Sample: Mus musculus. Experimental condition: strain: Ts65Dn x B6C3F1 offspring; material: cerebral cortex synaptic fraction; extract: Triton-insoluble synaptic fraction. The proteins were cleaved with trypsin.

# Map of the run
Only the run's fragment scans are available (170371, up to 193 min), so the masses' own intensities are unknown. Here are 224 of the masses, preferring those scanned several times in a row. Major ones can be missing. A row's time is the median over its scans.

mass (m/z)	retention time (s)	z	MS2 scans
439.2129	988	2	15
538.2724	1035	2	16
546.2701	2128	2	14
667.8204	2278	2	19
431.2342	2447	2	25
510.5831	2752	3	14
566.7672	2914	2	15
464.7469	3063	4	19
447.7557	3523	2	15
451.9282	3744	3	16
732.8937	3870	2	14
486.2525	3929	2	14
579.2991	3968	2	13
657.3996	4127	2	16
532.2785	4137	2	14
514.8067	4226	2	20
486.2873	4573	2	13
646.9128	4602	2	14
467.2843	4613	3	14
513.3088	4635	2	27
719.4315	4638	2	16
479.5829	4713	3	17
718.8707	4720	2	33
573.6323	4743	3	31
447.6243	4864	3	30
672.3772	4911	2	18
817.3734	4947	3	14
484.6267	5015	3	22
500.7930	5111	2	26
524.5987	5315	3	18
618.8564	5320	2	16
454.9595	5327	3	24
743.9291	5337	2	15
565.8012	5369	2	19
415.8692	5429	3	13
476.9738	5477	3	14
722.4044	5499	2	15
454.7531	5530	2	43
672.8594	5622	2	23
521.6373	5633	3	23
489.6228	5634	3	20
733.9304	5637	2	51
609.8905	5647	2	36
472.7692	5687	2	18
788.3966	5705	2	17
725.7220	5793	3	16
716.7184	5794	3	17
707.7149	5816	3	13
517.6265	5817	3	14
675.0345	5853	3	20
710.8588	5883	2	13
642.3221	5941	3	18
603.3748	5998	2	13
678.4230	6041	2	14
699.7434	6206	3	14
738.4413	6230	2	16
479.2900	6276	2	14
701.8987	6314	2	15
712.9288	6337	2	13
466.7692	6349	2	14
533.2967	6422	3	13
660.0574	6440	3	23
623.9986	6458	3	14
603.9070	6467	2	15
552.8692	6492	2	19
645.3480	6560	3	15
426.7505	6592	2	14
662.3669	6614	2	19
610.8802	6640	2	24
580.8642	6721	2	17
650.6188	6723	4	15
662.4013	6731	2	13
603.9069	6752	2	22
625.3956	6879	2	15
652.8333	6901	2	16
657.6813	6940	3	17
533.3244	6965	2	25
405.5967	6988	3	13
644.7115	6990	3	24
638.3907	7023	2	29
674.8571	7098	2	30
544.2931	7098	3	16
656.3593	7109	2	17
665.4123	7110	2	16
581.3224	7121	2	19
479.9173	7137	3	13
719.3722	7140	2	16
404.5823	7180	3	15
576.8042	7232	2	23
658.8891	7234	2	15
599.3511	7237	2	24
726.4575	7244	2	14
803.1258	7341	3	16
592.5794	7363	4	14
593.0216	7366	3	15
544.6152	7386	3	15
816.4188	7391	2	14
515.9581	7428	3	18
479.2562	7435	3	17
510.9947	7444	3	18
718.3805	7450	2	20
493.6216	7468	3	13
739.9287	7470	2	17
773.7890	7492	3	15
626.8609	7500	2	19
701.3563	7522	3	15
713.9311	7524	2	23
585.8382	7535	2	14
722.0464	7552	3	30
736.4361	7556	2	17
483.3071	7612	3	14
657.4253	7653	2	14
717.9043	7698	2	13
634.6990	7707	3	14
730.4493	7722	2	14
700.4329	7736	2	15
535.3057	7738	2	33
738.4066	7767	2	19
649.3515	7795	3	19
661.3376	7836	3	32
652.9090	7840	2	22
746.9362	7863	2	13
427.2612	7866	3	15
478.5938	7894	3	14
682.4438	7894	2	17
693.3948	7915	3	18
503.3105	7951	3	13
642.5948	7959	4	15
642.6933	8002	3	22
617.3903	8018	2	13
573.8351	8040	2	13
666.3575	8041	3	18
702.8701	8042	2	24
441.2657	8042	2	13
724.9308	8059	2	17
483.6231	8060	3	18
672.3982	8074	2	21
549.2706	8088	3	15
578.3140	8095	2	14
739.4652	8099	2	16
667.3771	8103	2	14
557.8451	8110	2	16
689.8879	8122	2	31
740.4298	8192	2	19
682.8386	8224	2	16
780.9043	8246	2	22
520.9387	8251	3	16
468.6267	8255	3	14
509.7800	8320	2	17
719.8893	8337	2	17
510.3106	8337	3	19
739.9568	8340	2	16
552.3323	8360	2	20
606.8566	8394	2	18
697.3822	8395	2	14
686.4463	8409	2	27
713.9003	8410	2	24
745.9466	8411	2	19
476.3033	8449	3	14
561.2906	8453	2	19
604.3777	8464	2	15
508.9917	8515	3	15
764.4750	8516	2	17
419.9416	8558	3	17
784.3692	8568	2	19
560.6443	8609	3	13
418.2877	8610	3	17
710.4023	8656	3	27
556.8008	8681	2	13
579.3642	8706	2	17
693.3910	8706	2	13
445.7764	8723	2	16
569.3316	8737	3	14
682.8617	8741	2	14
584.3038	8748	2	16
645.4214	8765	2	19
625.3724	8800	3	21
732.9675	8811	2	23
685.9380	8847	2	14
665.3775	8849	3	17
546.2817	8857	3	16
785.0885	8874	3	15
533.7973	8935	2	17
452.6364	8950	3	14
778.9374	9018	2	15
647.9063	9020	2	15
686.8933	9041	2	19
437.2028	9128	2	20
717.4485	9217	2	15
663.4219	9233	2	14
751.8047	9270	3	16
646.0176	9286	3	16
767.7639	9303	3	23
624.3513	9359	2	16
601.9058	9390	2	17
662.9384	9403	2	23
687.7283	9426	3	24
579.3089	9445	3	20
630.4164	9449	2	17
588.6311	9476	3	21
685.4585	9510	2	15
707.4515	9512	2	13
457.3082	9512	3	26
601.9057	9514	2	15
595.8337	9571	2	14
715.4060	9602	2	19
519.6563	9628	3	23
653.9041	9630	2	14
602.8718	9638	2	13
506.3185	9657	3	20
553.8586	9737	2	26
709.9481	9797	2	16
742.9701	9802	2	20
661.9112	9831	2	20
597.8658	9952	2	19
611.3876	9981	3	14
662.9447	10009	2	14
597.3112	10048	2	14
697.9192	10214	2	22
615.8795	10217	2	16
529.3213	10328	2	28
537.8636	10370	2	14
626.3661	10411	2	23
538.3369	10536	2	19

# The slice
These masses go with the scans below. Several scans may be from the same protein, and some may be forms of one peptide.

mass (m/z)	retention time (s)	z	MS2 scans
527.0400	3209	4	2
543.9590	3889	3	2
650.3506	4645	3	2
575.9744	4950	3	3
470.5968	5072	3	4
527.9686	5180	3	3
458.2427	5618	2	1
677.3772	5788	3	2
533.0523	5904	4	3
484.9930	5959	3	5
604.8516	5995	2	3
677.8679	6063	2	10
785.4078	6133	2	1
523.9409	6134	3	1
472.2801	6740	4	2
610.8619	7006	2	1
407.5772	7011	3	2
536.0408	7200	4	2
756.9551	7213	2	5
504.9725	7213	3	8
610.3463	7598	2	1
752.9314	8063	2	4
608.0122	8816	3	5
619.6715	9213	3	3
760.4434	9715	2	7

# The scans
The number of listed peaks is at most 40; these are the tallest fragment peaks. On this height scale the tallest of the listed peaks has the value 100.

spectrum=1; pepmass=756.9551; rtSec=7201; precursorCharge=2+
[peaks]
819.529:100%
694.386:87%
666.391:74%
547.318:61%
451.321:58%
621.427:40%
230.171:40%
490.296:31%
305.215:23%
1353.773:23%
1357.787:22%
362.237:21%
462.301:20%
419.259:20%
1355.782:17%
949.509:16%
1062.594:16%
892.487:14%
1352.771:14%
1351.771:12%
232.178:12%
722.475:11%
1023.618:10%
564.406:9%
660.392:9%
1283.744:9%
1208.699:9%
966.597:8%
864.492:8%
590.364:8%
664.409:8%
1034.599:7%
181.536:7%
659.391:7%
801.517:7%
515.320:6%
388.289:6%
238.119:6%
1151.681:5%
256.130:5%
Annotated peaks: y1 at 451.321; y2 at 564.406; y3 at 621.427; y4 at 722.475; y5 at 819.529; y6 at 966.597; y7 at 1023.618; y9 at 1151.681; b1 at 362.237; b2 at 419.259; b3 at 490.296; b4 at 547.318; b5 at 694.386; b7 at 892.487; b8 at 949.509; b9 at 1062.594; y5-H2O at 801.517; a3 at 462.301; a5 at 666.391; a7 at 864.492; a9 at 1034.599; PTG-H2O internal at 238.119; PTG internal at 256.130; whole tag at 305.215
First choice: [+304.2071]-GGAGFPTGLK[+304.2071]
Estimated confidence: near certain
Protein: NADH dehydrogenase [ubiquinone] flavoprotein 1, mitochondrial (Ndufv1, Q91YT0)

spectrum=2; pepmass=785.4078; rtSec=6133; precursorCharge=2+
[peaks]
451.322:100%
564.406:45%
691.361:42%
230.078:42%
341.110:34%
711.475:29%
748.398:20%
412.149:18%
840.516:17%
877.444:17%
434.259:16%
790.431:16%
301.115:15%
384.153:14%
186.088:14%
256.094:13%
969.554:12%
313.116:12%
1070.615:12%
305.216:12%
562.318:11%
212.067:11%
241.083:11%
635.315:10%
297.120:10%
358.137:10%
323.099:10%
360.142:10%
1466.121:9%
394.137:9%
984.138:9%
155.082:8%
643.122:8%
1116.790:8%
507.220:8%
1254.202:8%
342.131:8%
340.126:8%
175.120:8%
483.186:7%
Annotated peaks: y1 at 451.322; y2 at 564.406; y3 at 711.475; y4 at 840.516; y5 at 969.554; y6 at 1070.615; b2 at 230.078; b3 at 301.115; b4 at 358.137; y7-H2O^2 at 562.318; b2-H2O at 212.067; b4-H2O at 340.126; b4-NH3 at 341.110; b5-NH3 at 412.149; b6-NH3 at 483.186; NA internal at 186.088; TEE-H2O internal at 342.131; TEE internal at 360.142; whole tag at 305.216
First choice: DNAGAATEEFIK[+304.2071]
Estimated confidence: near certain
Protein: Fructose-bisphosphate aldolase C (Aldoc, P05063)

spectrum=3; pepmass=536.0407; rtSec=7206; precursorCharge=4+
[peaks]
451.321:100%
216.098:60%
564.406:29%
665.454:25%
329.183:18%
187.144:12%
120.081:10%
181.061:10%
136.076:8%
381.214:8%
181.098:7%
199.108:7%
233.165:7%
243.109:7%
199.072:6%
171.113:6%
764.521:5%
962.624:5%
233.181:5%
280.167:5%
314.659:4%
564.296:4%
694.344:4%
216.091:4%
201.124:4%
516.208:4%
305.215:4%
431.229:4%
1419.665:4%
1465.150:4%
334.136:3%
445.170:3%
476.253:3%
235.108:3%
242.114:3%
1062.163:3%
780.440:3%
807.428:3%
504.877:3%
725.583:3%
Annotated peaks: y1 at 451.321; y2 at 564.406; y3 at 665.454; y4 at 764.521; y6 at 962.624; b2 at 216.098; b3 at 329.183; b4 at 476.253; b2-NH3 at 199.072; PT-CO internal at 171.113; PT-H2O internal at 181.098; PT internal at 199.108; TV internal at 201.124; FS internal at 235.108; NQ internal at 243.109; SDNQ internal at 445.170; Imm-F at 120.081; whole tag at 305.215
First choice: SQIFSTASDNQPTVTIK[+304.2071]
Estimated confidence: near certain
Protein: Endoplasmic reticulum chaperone BiP (Hspa5, P20029)

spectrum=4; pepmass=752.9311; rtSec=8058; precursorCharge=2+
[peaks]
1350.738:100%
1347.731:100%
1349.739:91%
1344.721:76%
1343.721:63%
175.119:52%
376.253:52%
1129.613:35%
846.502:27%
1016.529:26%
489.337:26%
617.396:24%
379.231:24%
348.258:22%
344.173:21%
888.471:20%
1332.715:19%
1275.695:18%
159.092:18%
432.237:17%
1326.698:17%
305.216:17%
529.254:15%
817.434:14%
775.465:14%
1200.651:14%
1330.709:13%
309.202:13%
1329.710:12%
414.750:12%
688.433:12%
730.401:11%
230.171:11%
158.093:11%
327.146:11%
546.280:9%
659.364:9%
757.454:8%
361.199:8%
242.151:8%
Annotated peaks: y1 at 175.119; y2 at 361.199; y3 at 432.237; y4 at 546.280; y5 at 659.364; y6 at 730.401; y7 at 817.434; y8 at 888.471; y9 at 1016.529; y10 at 1129.613; b1 at 376.253; b2 at 489.337; b3 at 617.396; b4 at 688.433; b5 at 775.465; b6 at 846.502; y1-NH3 at 158.093; y2-NH3 at 344.173; y4-NH3 at 529.254; b5-H2O at 757.454; a1 at 348.258; LQ internal at 242.151; Imm-W at 159.092; whole tag at 305.216
First choice: [+304.2071]-ALQASALNAWR
Estimated confidence: near certain
Protein: Fructose-bisphosphate aldolase C (Aldoc, P05063)

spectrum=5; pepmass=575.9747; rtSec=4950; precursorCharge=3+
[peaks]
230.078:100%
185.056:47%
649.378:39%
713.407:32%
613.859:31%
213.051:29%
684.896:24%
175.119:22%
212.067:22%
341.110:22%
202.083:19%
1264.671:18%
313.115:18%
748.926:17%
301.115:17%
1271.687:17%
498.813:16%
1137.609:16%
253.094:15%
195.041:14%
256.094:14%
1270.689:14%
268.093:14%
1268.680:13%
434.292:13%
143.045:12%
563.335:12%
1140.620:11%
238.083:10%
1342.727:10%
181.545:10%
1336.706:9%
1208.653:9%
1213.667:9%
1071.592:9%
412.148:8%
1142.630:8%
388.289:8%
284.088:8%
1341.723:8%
Annotated peaks: y1 at 175.119; y4^2 at 434.292; y5^2 at 498.813; y6^2 at 563.335; y7^2 at 613.859; y8^2 at 649.378; y9^2 at 684.896; y10^2 at 713.407; y11^2 at 748.926; b2 at 230.078; b3 at 301.115; b2-H2O at 212.067; b2-NH3 at 213.051; b3-NH3 at 284.088; b4-NH3 at 341.110; b5-NH3 at 412.148; a2 at 202.083
First choice: DNAGAATEEFIK[+304.2071]R
Estimated confidence: near certain
Protein: Fructose-bisphosphate aldolase C (Aldoc, P05063)

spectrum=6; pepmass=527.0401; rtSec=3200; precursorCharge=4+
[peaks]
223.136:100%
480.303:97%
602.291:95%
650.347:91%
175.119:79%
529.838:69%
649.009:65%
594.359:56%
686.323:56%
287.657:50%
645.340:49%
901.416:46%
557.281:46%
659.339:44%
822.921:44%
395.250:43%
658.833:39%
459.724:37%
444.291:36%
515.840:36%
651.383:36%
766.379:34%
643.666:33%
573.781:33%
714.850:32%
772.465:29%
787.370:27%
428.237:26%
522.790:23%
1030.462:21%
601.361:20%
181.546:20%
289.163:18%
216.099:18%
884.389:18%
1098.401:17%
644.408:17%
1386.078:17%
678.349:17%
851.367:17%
Annotated peaks: y1 at 175.119; y3^2 at 223.136; y4^2 at 287.657; y7^2 at 459.724; y9^2 at 573.781; y10^2 at 602.291; y11^2 at 658.833; y13^2 at 766.379; y14^2 at 822.921; b4^2 at 395.250; b6^2 at 480.303; b7^2 at 529.838; b8^2 at 594.359; b9^2 at 651.383; y3-NH3 at 428.237; y4-NH3 at 557.281; y5-NH3 at 686.323; y6-NH3 at 787.370; y7-NH3 at 901.416; y8-NH3 at 1030.462; b3-NH3 at 644.408; b4-NH3 at 772.465; p-NH3^4 at 522.790; SQ internal at 216.099; y11^2 M+1 at 659.339
First choice: [+304.2071]-RLSQIGVENTEENRR
Estimated confidence: near certain
Protein: Fructose-bisphosphate aldolase C (Aldoc, P05063)

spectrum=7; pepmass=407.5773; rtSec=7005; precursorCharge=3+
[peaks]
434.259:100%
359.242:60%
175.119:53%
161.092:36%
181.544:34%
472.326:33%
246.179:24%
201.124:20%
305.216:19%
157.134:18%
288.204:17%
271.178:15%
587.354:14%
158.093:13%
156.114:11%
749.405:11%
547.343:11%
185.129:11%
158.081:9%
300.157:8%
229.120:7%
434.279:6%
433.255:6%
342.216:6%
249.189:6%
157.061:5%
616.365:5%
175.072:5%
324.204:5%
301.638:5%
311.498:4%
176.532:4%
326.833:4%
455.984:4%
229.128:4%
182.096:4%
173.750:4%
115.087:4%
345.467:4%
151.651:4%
Annotated peaks: y1 at 175.119; y2 at 288.204; y3 at 359.242; y4 at 472.326; y5 at 587.354; b1 at 434.259; b2 at 547.343; b4 at 749.405; y1-NH3 at 158.093; y2-NH3 at 271.178; y3-NH3 at 342.216; b3-H2O at 616.365; IA-CO internal at 157.134; IA internal at 185.129; LS internal at 201.124; DI internal at 229.120; DIA internal at 300.157; whole tag at 305.216
First choice: [+304.2071]-ELSDIALR
Estimated confidence: near certain
Protein: Fructose-bisphosphate aldolase C (Aldoc, P05063)

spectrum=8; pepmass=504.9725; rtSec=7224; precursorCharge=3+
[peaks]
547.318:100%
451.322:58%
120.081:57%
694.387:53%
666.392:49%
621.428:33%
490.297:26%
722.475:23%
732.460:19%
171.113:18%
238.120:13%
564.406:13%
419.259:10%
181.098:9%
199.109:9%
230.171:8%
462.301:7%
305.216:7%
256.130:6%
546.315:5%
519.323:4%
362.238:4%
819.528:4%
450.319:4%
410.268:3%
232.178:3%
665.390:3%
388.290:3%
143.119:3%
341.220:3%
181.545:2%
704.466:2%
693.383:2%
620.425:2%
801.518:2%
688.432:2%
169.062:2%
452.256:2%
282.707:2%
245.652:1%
Same neutral mass as scan 1, in a different charge state and at about the same time. Shared peaks include that scan's b3, b4, b5, y1, y2, y3, y4 and y5.
Annotated peaks: y1 at 451.322; y2 at 564.406; y2^2 at 282.707; y3 at 621.428; y4 at 722.475; y5 at 819.528; y5^2 at 410.268; b1 at 362.238; b2 at 419.259; b3 at 490.297; b4 at 547.318; b5 at 694.387; y4-H2O at 704.466; y5-H2O at 801.518; a3 at 462.301; a4 at 519.323; a5 at 666.392; GL-CO internal at 143.119; GL internal at 171.113; PT-H2O internal at 181.098; PT internal at 199.109; PTG-H2O internal at 238.120; PTG internal at 256.130; Imm-F at 120.081; whole tag at 305.216
First choice: [+304.2071]-GGAGFPTGLK[+304.2071]
Estimated confidence: near certain
Protein: NADH dehydrogenase [ubiquinone] flavoprotein 1, mitochondrial (Ndufv1, Q91YT0)

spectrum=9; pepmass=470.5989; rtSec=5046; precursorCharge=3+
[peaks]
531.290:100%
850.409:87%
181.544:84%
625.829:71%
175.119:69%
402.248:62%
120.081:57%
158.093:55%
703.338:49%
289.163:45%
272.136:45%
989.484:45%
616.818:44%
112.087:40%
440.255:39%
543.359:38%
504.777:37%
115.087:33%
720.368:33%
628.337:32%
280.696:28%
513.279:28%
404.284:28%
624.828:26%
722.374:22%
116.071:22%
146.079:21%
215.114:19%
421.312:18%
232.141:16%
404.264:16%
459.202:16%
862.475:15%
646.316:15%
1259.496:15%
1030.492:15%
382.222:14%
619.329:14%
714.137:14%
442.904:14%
Annotated peaks: y1 at 175.119; y2 at 232.141; y3 at 289.163; y4 at 402.248; y5 at 531.290; y6 at 646.316; y7 at 703.338; y8 at 850.409; b1 at 404.284; b2^2 at 280.696; b5^2 at 440.255; b6^2 at 504.777; y1-NH3 at 158.093; y2-NH3 at 215.114; y3-NH3 at 272.136; y5-H2O at 513.279; y9-NH3 at 989.484; b2-NH3 at 543.359; b5-NH3 at 862.475; Imm-R-NH3 at 112.087; Imm-F at 120.081
First choice: [+304.2071]-VRFGDELGGR
Estimated confidence: near certain
Protein: Voltage-dependent N-type calcium channel subunit alpha-1B (Cacna1b, O55017)

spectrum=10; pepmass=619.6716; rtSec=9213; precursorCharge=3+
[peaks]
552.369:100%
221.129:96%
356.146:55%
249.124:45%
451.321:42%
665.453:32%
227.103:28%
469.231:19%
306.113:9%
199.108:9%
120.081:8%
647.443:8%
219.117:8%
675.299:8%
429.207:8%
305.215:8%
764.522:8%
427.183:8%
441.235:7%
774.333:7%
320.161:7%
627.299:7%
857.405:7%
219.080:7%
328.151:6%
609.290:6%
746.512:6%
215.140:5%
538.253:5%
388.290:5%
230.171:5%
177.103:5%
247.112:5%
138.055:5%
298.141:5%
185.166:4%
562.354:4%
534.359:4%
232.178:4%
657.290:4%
Annotated peaks: y1 at 451.321; y2 at 552.369; y3 at 665.453; y4 at 764.522; b2 at 249.124; b3 at 320.161; b6 at 675.299; y2-H2O at 534.359; y3-H2O at 647.443; y4-H2O at 746.512; b6-H2O at 657.290; b8-H2O at 857.405; a2 at 221.129; PE-CO internal at 199.108; LT internal at 215.140; AM[+15.9949] internal at 219.080; M[+15.9949]V-CO internal at 219.117; PE internal at 227.103; M[+15.9949]V internal at 247.112; APE internal at 298.141; SAM[+15.9949] internal at 306.113; PEE internal at 356.146; APEE internal at 427.183; PEEI internal at 469.231; PEEISA internal at 627.299; Imm-F at 120.081; whole tag at 305.215
First choice: TFAPEEISAM[+15.9949]VLTK[+304.2071]
Estimated confidence: near certain
Protein: Endoplasmic reticulum chaperone BiP (Hspa5, P20029)

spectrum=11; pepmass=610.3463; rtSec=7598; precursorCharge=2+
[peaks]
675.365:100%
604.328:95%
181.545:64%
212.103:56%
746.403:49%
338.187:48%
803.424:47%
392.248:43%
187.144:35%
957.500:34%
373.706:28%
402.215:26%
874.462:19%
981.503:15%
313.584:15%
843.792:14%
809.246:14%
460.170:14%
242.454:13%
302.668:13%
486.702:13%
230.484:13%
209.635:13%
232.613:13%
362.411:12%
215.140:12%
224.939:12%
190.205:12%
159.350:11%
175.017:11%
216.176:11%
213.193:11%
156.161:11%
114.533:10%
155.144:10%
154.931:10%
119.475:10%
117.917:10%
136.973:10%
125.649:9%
Annotated peaks: b1 at 392.248; b3 at 604.328; b4 at 675.365; b5 at 746.403; b6 at 803.424; b7 at 874.462; b8-H2O at 957.500
First choice: [+304.2071]-SPDAAGATIL
Estimated confidence: near certain
Protein: Glutathione hydrolase 7 (Ggt7, Q99JP7)

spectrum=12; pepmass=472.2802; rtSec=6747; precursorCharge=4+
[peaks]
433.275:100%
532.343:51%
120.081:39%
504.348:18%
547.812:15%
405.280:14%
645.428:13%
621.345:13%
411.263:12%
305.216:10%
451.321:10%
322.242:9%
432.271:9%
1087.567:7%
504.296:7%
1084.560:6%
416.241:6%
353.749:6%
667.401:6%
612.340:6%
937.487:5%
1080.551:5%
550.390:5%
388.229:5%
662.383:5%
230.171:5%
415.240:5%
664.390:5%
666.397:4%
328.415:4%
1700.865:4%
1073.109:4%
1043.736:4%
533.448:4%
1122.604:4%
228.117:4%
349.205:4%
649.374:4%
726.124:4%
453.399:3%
Annotated peaks: y1 at 451.321; y2 at 550.390; y3^2 at 353.749; y4^2 at 411.263; y6^2 at 504.296; y7^2 at 547.812; y8^2 at 621.345; b1 at 433.275; b2 at 532.343; b3 at 645.428; y8-H2O^2 at 612.340; a1 at 405.280; a2 at 504.348; Imm-F at 120.081; whole tag at 305.216
First choice: [+304.2071]-QVLFSADDRVK[+304.2071]
Estimated confidence: near certain
Protein: Fructose-bisphosphate aldolase C (Aldoc, P05063)

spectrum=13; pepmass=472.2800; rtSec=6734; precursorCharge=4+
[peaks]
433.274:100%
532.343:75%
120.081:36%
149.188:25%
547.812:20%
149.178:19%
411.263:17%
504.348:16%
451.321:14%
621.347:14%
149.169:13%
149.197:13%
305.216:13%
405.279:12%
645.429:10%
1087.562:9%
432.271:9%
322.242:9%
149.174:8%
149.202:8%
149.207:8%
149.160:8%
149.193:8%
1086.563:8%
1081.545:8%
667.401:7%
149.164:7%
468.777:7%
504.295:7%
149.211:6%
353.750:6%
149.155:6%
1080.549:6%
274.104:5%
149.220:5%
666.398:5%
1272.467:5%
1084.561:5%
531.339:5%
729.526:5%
Same precursor as scan 12 and at about the same time. Recurring here: scan 12's b2, b3, y1, y3^2, y4^2, y6^2, y7^2 and y8^2.
Annotated peaks: y1 at 451.321; y3^2 at 353.750; y4^2 at 411.263; y5^2 at 468.777; y6^2 at 504.295; y7^2 at 547.812; y8^2 at 621.347; b1 at 433.274; b2 at 532.343; b3 at 645.429; a1 at 405.279; a2 at 504.348; SAD internal at 274.104; Imm-F at 120.081; whole tag at 305.216
First choice: [+304.2071]-QVLFSADDRVK[+304.2071]
Estimated confidence: near certain
Protein: Fructose-bisphosphate aldolase C (Aldoc, P05063)

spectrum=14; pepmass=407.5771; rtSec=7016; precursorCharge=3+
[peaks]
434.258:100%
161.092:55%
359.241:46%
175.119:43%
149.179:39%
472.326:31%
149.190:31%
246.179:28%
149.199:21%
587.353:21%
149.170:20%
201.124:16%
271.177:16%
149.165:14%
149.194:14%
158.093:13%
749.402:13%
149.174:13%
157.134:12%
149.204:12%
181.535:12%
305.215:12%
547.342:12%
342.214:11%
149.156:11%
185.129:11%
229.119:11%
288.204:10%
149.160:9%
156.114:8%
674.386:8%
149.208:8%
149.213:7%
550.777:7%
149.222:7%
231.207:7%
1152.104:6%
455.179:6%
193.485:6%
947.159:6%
The same precursor as scan 7 and at about the same time. The peaks in common include that scan's b1, b2, b4, y1, y2, y3, y4 and y5.
Annotated peaks: y1 at 175.119; y2 at 288.204; y3 at 359.241; y4 at 472.326; y5 at 587.353; y6 at 674.386; b1 at 434.258; b2 at 547.342; b4 at 749.402; y1-NH3 at 158.093; y2-NH3 at 271.177; y3-NH3 at 342.214; IA-CO internal at 157.134; IA internal at 185.129; LS internal at 201.124; DI internal at 229.119; whole tag at 305.215
First choice: [+304.2071]-ELSDIALR
Estimated confidence: near certain
Protein: Fructose-bisphosphate aldolase C (Aldoc, P05063)

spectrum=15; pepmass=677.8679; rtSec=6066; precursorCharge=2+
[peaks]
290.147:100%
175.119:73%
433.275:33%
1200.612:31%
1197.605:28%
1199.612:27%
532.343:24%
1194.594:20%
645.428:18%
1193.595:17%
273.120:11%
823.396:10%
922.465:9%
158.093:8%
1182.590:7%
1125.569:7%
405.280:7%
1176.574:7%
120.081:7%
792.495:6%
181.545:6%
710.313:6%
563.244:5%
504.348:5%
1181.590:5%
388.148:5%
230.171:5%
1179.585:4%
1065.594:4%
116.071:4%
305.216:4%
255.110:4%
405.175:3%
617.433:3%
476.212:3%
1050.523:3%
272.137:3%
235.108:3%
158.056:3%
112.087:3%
Against scan 13, this peptide measures about 531.37 Da lighter. Shared peaks include scan 13's b1, b2 and b3.
Annotated peaks: y1 at 175.119; y2 at 290.147; y3 at 405.175; y4 at 476.212; y5 at 563.244; y6 at 710.313; y7 at 823.396; y8 at 922.465; b1 at 433.275; b2 at 532.343; b3 at 645.428; b4 at 792.495; b7 at 1065.594; y1-NH3 at 158.093; y2-H2O at 272.137; y2-NH3 at 273.120; y3-NH3 at 388.148; a1 at 405.280; a2 at 504.348; a3 at 617.433; FS internal at 235.108; Imm-R-NH3 at 112.087; Imm-F at 120.081; whole tag at 305.216
First choice: [+304.2071]-QVLFSADDR
Estimated confidence: near certain
Protein: Fructose-bisphosphate aldolase C (Aldoc, P05063)

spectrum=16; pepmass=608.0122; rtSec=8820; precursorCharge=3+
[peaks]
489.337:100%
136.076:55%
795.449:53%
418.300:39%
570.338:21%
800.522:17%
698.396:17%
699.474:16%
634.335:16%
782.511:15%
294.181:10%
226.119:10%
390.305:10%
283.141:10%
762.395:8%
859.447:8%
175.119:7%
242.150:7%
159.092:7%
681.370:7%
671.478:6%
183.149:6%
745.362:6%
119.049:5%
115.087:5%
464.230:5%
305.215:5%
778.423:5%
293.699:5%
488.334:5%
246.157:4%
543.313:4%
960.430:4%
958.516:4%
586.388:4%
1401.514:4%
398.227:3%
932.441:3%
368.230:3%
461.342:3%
Annotated peaks: y1 at 175.119; y2 at 246.157; y4 at 464.230; y6 at 634.335; y7 at 762.395; y8 at 859.447; b1 at 418.300; b2 at 489.337; b3 at 586.388; b4 at 699.474; b5 at 800.522; y6-CH4SO at 570.338; y7-CH4SO at 698.396; y7-NH3 at 745.362; y8-CH4SO at 795.449; y9-CH4SO at 958.516; b5-H2O at 782.511; a1 at 390.305; a2 at 461.342; a4 at 671.478; PQ internal at 226.119; GLA internal at 242.150; PQG internal at 283.141; Imm-Y at 136.076; whole tag at 305.215
First choice: [+304.2071]-LAPITYPQGLAM[+15.9949]AR
Estimated confidence: near certain
Protein: Ras-related C3 botulinum toxin substrate 3 (Rac3, P60764)

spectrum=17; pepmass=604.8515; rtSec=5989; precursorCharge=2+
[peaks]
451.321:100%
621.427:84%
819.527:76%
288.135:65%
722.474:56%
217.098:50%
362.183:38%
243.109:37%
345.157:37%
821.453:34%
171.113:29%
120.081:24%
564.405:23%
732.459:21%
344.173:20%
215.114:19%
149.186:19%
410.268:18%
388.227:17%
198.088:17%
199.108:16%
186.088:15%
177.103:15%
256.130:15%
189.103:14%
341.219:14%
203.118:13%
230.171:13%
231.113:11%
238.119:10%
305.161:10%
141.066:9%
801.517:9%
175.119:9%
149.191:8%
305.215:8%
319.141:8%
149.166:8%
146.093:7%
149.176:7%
Relative to scan 1, the neutral mass is about 304.21 Da lighter. Recurring here: that scan's y1, y2, y3, y4 and y5. Moved by the same mass: scan 1's b3 to 186.088, b4 to 243.109.
Annotated peaks: y1 at 451.321; y2 at 564.405; y3 at 621.427; y4 at 722.474; y5 at 819.527; y5^2 at 410.268; b3 at 186.088; b4 at 243.109; y5-H2O at 801.517; a4 at 215.114; GL internal at 171.113; PT internal at 199.108; PTG-H2O internal at 238.119; PTG internal at 256.130; Imm-F at 120.081; whole tag at 305.215
First choice: GGAGFPTGLK[+304.2071]
Estimated confidence: near certain
Protein: NADH dehydrogenase [ubiquinone] flavoprotein 1, mitochondrial (Ndufv1, Q91YT0)

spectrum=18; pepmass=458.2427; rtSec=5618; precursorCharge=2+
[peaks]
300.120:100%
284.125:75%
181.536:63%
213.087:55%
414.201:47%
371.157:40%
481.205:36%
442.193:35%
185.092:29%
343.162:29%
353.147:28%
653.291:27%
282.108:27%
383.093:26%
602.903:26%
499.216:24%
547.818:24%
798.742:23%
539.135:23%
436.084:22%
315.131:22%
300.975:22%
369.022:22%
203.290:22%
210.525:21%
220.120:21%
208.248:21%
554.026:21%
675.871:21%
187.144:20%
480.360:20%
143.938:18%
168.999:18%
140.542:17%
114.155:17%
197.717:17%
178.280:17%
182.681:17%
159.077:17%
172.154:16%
Compared with scan 11, this peptide measures about 304.21 Da lighter. Shifted by that mass: that scan's b3 to 300.120, b4 to 371.157, b5 to 442.193, b6 to 499.216.
Annotated peaks: b2 at 185.092; b3 at 300.120; b4 at 371.157; b5 at 442.193; b6 at 499.216; b3-H2O at 282.108; b4-H2O at 353.147; b6-H2O at 481.205; b8-H2O at 653.291; a4 at 343.162; a5 at 414.201; PDA internal at 284.125; DAAG internal at 315.131
First choice: SPDAAGATIL
Estimated confidence: near certain
Protein: Glutathione hydrolase 7 (Ggt7, Q99JP7)

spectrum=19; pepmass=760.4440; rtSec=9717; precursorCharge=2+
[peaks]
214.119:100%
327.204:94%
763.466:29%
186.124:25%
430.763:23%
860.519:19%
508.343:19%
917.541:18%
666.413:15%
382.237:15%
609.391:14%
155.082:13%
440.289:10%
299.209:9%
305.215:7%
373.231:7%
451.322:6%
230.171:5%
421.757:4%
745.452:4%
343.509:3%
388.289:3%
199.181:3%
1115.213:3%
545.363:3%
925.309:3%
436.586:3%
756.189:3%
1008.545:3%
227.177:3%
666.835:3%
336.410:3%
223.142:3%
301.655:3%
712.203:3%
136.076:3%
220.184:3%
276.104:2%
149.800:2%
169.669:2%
Annotated peaks: y1 at 451.322; y2 at 508.343; y3 at 609.391; y4 at 666.413; whole tag at 305.215
First choice: [+304.2071]-IM[+15.9949]AFAGTGK[+304.2071]
Estimated confidence: very likely
Protein: F-box DNA helicase 1 (Fbh1, Q8K2I9)

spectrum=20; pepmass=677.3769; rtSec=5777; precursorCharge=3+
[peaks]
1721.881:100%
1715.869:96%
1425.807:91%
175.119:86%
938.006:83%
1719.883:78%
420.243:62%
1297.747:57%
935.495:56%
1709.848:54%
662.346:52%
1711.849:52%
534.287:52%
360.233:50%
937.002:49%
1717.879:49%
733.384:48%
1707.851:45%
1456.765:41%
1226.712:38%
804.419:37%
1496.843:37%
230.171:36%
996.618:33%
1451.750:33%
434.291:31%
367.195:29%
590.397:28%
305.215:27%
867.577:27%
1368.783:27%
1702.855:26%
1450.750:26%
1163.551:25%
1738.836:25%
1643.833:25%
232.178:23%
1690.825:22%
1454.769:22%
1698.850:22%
Against scan 5, this peptide measures about 304.21 Da heavier. Recurring here: scan 5's y1 and y4^2. Moved by the same mass: scan 5's b2 to 534.287.
Annotated peaks: y1 at 175.119; y4 at 867.577; y4^2 at 434.291; y5 at 996.618; y7 at 1226.712; y8 at 1297.747; y9 at 1368.783; y10 at 1425.807; y11 at 1496.843; b1 at 420.243; b2 at 534.287; b4 at 662.346; b5 at 733.384; b6 at 804.419; b9 at 1163.551; y2-NH3 at 590.397; whole tag at 305.215
First choice: [+304.2071]-DNAGAATEEFIK[+304.2071]R
Estimated confidence: near certain
Protein: Fructose-bisphosphate aldolase C (Aldoc, P05063)

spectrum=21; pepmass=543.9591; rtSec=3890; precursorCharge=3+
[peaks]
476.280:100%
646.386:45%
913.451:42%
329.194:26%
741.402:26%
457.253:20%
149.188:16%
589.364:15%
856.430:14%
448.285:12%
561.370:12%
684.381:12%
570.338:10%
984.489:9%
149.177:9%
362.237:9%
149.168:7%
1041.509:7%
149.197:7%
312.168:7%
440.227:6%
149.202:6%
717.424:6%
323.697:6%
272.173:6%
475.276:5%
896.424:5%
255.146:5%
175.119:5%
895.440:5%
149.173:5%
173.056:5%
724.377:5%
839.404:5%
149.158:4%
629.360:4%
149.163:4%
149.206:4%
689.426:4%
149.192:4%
Annotated peaks: y1 at 175.119; y2 at 272.173; y3 at 329.194; y9 at 856.430; y10 at 984.489; y11 at 1041.509; b1 at 362.237; b3 at 476.280; b4 at 589.364; b5 at 646.386; y2-NH3 at 255.146; y3-NH3 at 312.168; y9-NH3 at 839.404; a3 at 448.285; a4 at 561.370; GD internal at 173.056
First choice: [+304.2071]-GGGLGQGVQGDAGPR
Estimated confidence: likely
Competing matches: [+304.2071]-GGGLGQGVQDGAGPR (long shot)
Protein: WW domain-containing protein (Yap1, Q3U046), if the peptide is right

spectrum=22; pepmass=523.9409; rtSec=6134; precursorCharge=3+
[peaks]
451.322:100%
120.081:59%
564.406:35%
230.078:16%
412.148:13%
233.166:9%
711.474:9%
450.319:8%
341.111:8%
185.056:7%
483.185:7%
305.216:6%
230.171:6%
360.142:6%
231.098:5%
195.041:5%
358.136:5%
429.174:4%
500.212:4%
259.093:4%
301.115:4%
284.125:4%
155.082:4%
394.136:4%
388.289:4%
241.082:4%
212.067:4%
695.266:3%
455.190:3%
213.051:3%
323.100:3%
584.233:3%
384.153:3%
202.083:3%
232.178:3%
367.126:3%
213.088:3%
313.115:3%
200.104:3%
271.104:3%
The same neutral mass as scan 2, at another charge and at about the same time. Shared peaks include scan 2's b2, b3, b4, y1, y2 and y3.
Annotated peaks: y1 at 451.322; y2 at 564.406; y3 at 711.474; b2 at 230.078; b3 at 301.115; b4 at 358.136; b5 at 429.174; b6 at 500.212; b2-H2O at 212.067; b2-NH3 at 213.051; b4-NH3 at 341.111; b5-NH3 at 412.148; b6-NH3 at 483.185; b7-NH3 at 584.233; a2 at 202.083; AGA internal at 200.104; TE-H2O internal at 213.088; TE internal at 231.098; EE-H2O internal at 241.082; EE internal at 259.093; TEE internal at 360.142; Imm-F at 120.081; whole tag at 305.216
First choice: DNAGAATEEFIK[+304.2071]
Estimated confidence: near certain
Protein: Fructose-bisphosphate aldolase C (Aldoc, P05063)

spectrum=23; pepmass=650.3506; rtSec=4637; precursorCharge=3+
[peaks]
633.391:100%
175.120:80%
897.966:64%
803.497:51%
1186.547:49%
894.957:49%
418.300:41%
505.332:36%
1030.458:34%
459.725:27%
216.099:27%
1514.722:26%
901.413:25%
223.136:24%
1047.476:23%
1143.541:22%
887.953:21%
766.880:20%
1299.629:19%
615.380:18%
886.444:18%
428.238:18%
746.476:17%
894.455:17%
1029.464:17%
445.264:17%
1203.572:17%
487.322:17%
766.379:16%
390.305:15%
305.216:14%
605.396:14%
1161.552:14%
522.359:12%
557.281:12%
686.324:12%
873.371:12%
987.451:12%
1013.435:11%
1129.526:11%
Against scan 6, the neutral mass is about 156.10 Da lighter. Shared peaks include that scan's y1, y3^2, y7^2 and y13^2.
Annotated peaks: y1 at 175.120; y3 at 445.264; y3^2 at 223.136; y7^2 at 459.725; y8 at 1047.476; y10 at 1203.572; y13^2 at 766.379; b1 at 418.300; b2 at 505.332; b3 at 633.391; b4 at 746.476; b5 at 803.497; y3-NH3 at 428.238; y4-NH3 at 557.281; y5-NH3 at 686.324; y7-NH3 at 901.413; y8-NH3 at 1030.458; y9-NH3 at 1129.526; y10-NH3 at 1186.547; y11-NH3 at 1299.629; y13-NH3 at 1514.722; b2-H2O at 487.322; b3-H2O at 615.380; a1 at 390.305; a3 at 605.396; SQ internal at 216.099; whole tag at 305.216; y13^2 M+1 at 766.880
First choice: [+304.2071]-LSQIGVENTEENRR
Estimated confidence: near certain
Protein: Fructose-bisphosphate aldolase C (Aldoc, P05063)

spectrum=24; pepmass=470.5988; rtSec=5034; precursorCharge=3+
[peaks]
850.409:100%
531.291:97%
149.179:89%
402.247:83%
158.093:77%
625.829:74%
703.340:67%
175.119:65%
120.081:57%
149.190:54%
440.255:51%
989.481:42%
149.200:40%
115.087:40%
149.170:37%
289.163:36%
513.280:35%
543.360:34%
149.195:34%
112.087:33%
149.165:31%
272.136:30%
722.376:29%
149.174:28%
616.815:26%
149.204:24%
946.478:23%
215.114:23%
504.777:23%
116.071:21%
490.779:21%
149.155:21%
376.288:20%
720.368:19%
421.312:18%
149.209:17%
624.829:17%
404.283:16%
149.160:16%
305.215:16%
Same precursor as scan 9 and at about the same time. Recurring here: scan 9's b5^2, b6^2, y1, y3, y4, y5, y7 and y8.
Annotated peaks: y1 at 175.119; y3 at 289.163; y4 at 402.247; y5 at 531.291; y7 at 703.340; y8 at 850.409; b1 at 404.283; b5^2 at 440.255; b6^2 at 504.777; y1-NH3 at 158.093; y2-NH3 at 215.114; y3-NH3 at 272.136; y5-H2O at 513.280; y9-NH3 at 989.481; b2-NH3 at 543.360; a1 at 376.288; Imm-R-NH3 at 112.087; Imm-F at 120.081; whole tag at 305.215
First choice: [+304.2071]-VRFGDELGGR
Estimated confidence: near certain
Protein: Voltage-dependent N-type calcium channel subunit alpha-1B (Cacna1b, O55017)

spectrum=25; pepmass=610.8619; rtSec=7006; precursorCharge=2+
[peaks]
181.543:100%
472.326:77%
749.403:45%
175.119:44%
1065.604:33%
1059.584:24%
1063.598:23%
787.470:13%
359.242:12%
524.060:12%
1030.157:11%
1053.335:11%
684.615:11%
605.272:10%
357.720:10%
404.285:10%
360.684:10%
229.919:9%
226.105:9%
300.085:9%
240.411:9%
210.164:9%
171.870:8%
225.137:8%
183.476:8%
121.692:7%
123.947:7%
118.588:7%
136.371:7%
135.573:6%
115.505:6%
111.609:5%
The same neutral mass as scan 14, in a different charge state and at about the same time. Shared peaks include scan 14's b4, y1, y3 and y4.
Annotated peaks: y1 at 175.119; y3 at 359.242; y4 at 472.326; y7 at 787.470; b4 at 749.403
First choice: [+304.2071]-ELSDIALR
Estimated confidence: very likely
Protein: Fructose-bisphosphate aldolase C (Aldoc, P05063)

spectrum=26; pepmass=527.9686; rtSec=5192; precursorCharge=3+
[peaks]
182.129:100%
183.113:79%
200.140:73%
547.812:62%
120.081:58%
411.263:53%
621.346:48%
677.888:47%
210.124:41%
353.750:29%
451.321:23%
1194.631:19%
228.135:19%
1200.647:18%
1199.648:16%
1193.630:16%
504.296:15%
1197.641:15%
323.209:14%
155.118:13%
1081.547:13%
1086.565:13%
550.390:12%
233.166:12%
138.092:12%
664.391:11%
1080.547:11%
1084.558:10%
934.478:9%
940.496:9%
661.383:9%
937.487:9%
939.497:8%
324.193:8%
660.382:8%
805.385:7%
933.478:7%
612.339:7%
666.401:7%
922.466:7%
Against scan 13, the neutral mass is about 304.21 Da lighter. The peaks in common include that scan's y1, y3^2, y4^2, y6^2, y7^2 and y8^2. Shifted by that mass: that scan's b2 to 228.135.
Annotated peaks: y1 at 451.321; y2 at 550.390; y3^2 at 353.750; y4^2 at 411.263; y6^2 at 504.296; y7^2 at 547.812; y8^2 at 621.346; y9^2 at 677.888; b2 at 228.135; y8-H2O^2 at 612.339; b2-H2O at 210.124; b3-H2O at 323.209; b3-NH3 at 324.193; a2 at 200.140; Imm-F at 120.081
First choice: QVLFSADDRVK[+304.2071]
Estimated confidence: near certain
Protein: Fructose-bisphosphate aldolase C (Aldoc, P05063)

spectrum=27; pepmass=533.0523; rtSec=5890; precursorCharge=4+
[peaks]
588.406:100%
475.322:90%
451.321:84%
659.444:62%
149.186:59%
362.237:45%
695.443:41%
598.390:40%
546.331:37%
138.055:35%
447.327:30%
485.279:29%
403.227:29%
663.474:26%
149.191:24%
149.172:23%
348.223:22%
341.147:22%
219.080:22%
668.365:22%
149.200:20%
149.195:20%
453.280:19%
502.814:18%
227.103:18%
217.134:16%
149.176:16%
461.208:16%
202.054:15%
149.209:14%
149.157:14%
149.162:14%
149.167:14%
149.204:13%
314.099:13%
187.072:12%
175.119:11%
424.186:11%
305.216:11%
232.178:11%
Annotated peaks: y1 at 175.119; y6^2 at 485.279; b1 at 362.237; b2 at 475.322; b3 at 588.406; b4 at 659.444; y6-CH4SO^2 at 453.280; a2 at 447.327; whole tag at 305.216
First choice: [+304.2071]-GILAADESVGSM[+15.9949]AK[+304.2071]R
Estimated confidence: very likely
Protein: Fructose-bisphosphate aldolase C (Aldoc, P05063)

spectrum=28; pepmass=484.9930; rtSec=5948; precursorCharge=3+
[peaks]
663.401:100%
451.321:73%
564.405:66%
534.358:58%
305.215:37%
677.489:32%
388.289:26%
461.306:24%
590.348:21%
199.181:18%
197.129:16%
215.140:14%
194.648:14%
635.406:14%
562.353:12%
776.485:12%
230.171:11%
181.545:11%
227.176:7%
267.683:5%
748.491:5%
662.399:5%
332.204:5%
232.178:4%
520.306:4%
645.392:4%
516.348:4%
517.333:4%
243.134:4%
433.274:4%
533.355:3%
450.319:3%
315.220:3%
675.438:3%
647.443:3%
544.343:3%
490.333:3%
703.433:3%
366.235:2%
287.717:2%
Annotated peaks: y1 at 451.321; y2 at 564.405; y3 at 677.489; b2 at 534.358; b2^2 at 267.683; b3 at 663.401; b3^2 at 332.204; b4 at 776.485; b2-H2O at 516.348; b2-NH3 at 517.333; b3-H2O at 645.392; a3 at 635.406; a4 at 748.491; IL-CO internal at 199.181; EI-CO internal at 215.140; IL internal at 227.176; EI internal at 243.134; K[+304.2071]E-H2O internal at 544.343; K[+304.2071]E internal at 562.353; K[+304.2071]EI internal at 675.438; whole tag at 305.215
First choice: TK[+304.2071]EILLK[+304.2071]
Estimated confidence: very likely
Competing matches: TK[+304.2071]ELLLK[+304.2071] (long shot)
Protein: NADH dehydrogenase [ubiquinone] flavoprotein 1, mitochondrial (Ndufv1, Q91YT0) (or a close relative)

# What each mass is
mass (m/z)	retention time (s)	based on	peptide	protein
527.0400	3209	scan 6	[+304.2071]-RLSQIGVENTEENRR	Aldoc
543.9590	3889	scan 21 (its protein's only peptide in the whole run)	[+304.2071]-GGGLGQGVQGDAGPR (uncertain)	Yap1, if the peptide is right (rests on one peptide)
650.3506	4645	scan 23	[+304.2071]-LSQIGVENTEENRR	Aldoc
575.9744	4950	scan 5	DNAGAATEEFIK[+304.2071]R	Aldoc
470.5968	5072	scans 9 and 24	[+304.2071]-VRFGDELGGR	Cacna1b
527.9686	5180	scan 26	QVLFSADDRVK[+304.2071]	Aldoc
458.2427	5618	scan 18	SPDAAGATIL	Ggt7
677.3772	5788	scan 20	[+304.2071]-DNAGAATEEFIK[+304.2071]R	Aldoc
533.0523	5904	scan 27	[+304.2071]-GILAADESVGSM[+15.9949]AK[+304.2071]R	Aldoc
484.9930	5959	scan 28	TK[+304.2071]EILLK[+304.2071]	Ndufv1 (or a close relative)
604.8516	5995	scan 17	GGAGFPTGLK[+304.2071]	Ndufv1
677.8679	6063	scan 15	[+304.2071]-QVLFSADDR	Aldoc
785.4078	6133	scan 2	DNAGAATEEFIK[+304.2071]	Aldoc
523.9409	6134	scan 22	DNAGAATEEFIK[+304.2071]	Aldoc
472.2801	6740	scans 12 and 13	[+304.2071]-QVLFSADDRVK[+304.2071]	Aldoc
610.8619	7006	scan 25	[+304.2071]-ELSDIALR	Aldoc
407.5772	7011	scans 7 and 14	[+304.2071]-ELSDIALR	Aldoc
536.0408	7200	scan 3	SQIFSTASDNQPTVTIK[+304.2071]	Hspa5
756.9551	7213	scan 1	[+304.2071]-GGAGFPTGLK[+304.2071]	Ndufv1
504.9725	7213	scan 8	[+304.2071]-GGAGFPTGLK[+304.2071]	Ndufv1
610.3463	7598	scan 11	[+304.2071]-SPDAAGATIL	Ggt7
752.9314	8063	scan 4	[+304.2071]-ALQASALNAWR	Aldoc
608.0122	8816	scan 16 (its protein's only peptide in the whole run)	[+304.2071]-LAPITYPQGLAM[+15.9949]AR	Rac3 (rests on one peptide)
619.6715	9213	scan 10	TFAPEEISAM[+15.9949]VLTK[+304.2071]	Hspa5
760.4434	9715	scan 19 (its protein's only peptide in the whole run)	[+304.2071]-IM[+15.9949]AFAGTGK[+304.2071]	Fbh1 (rests on one peptide)

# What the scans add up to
- Scans 1, 8, 17 and 28: 2 peptides of NADH dehydrogenase [ubiquinone] flavoprotein 1, mitochondrial (Ndufv1, Q91YT0). These scans cover residues 65-71 and 89-98 of its 464 residues. 1 of the peptides could also come from a close relative.
- Scans 2, 4, 5, 6, 7, 12, 13, 14, 15, 20, 22, 23, 25, 26 and 27: 9 peptides of Fructose-bisphosphate aldolase C (Aldoc, P05063). These scans cover residues 15-22, 29-57, 61-71, 305-315 and 319-331 of its 363 residues.
- Scans 3 and 10: 2 peptides of Endoplasmic reticulum chaperone BiP (Hspa5, P20029). These scans cover residues 140-153 and 449-465 of its 655 residues.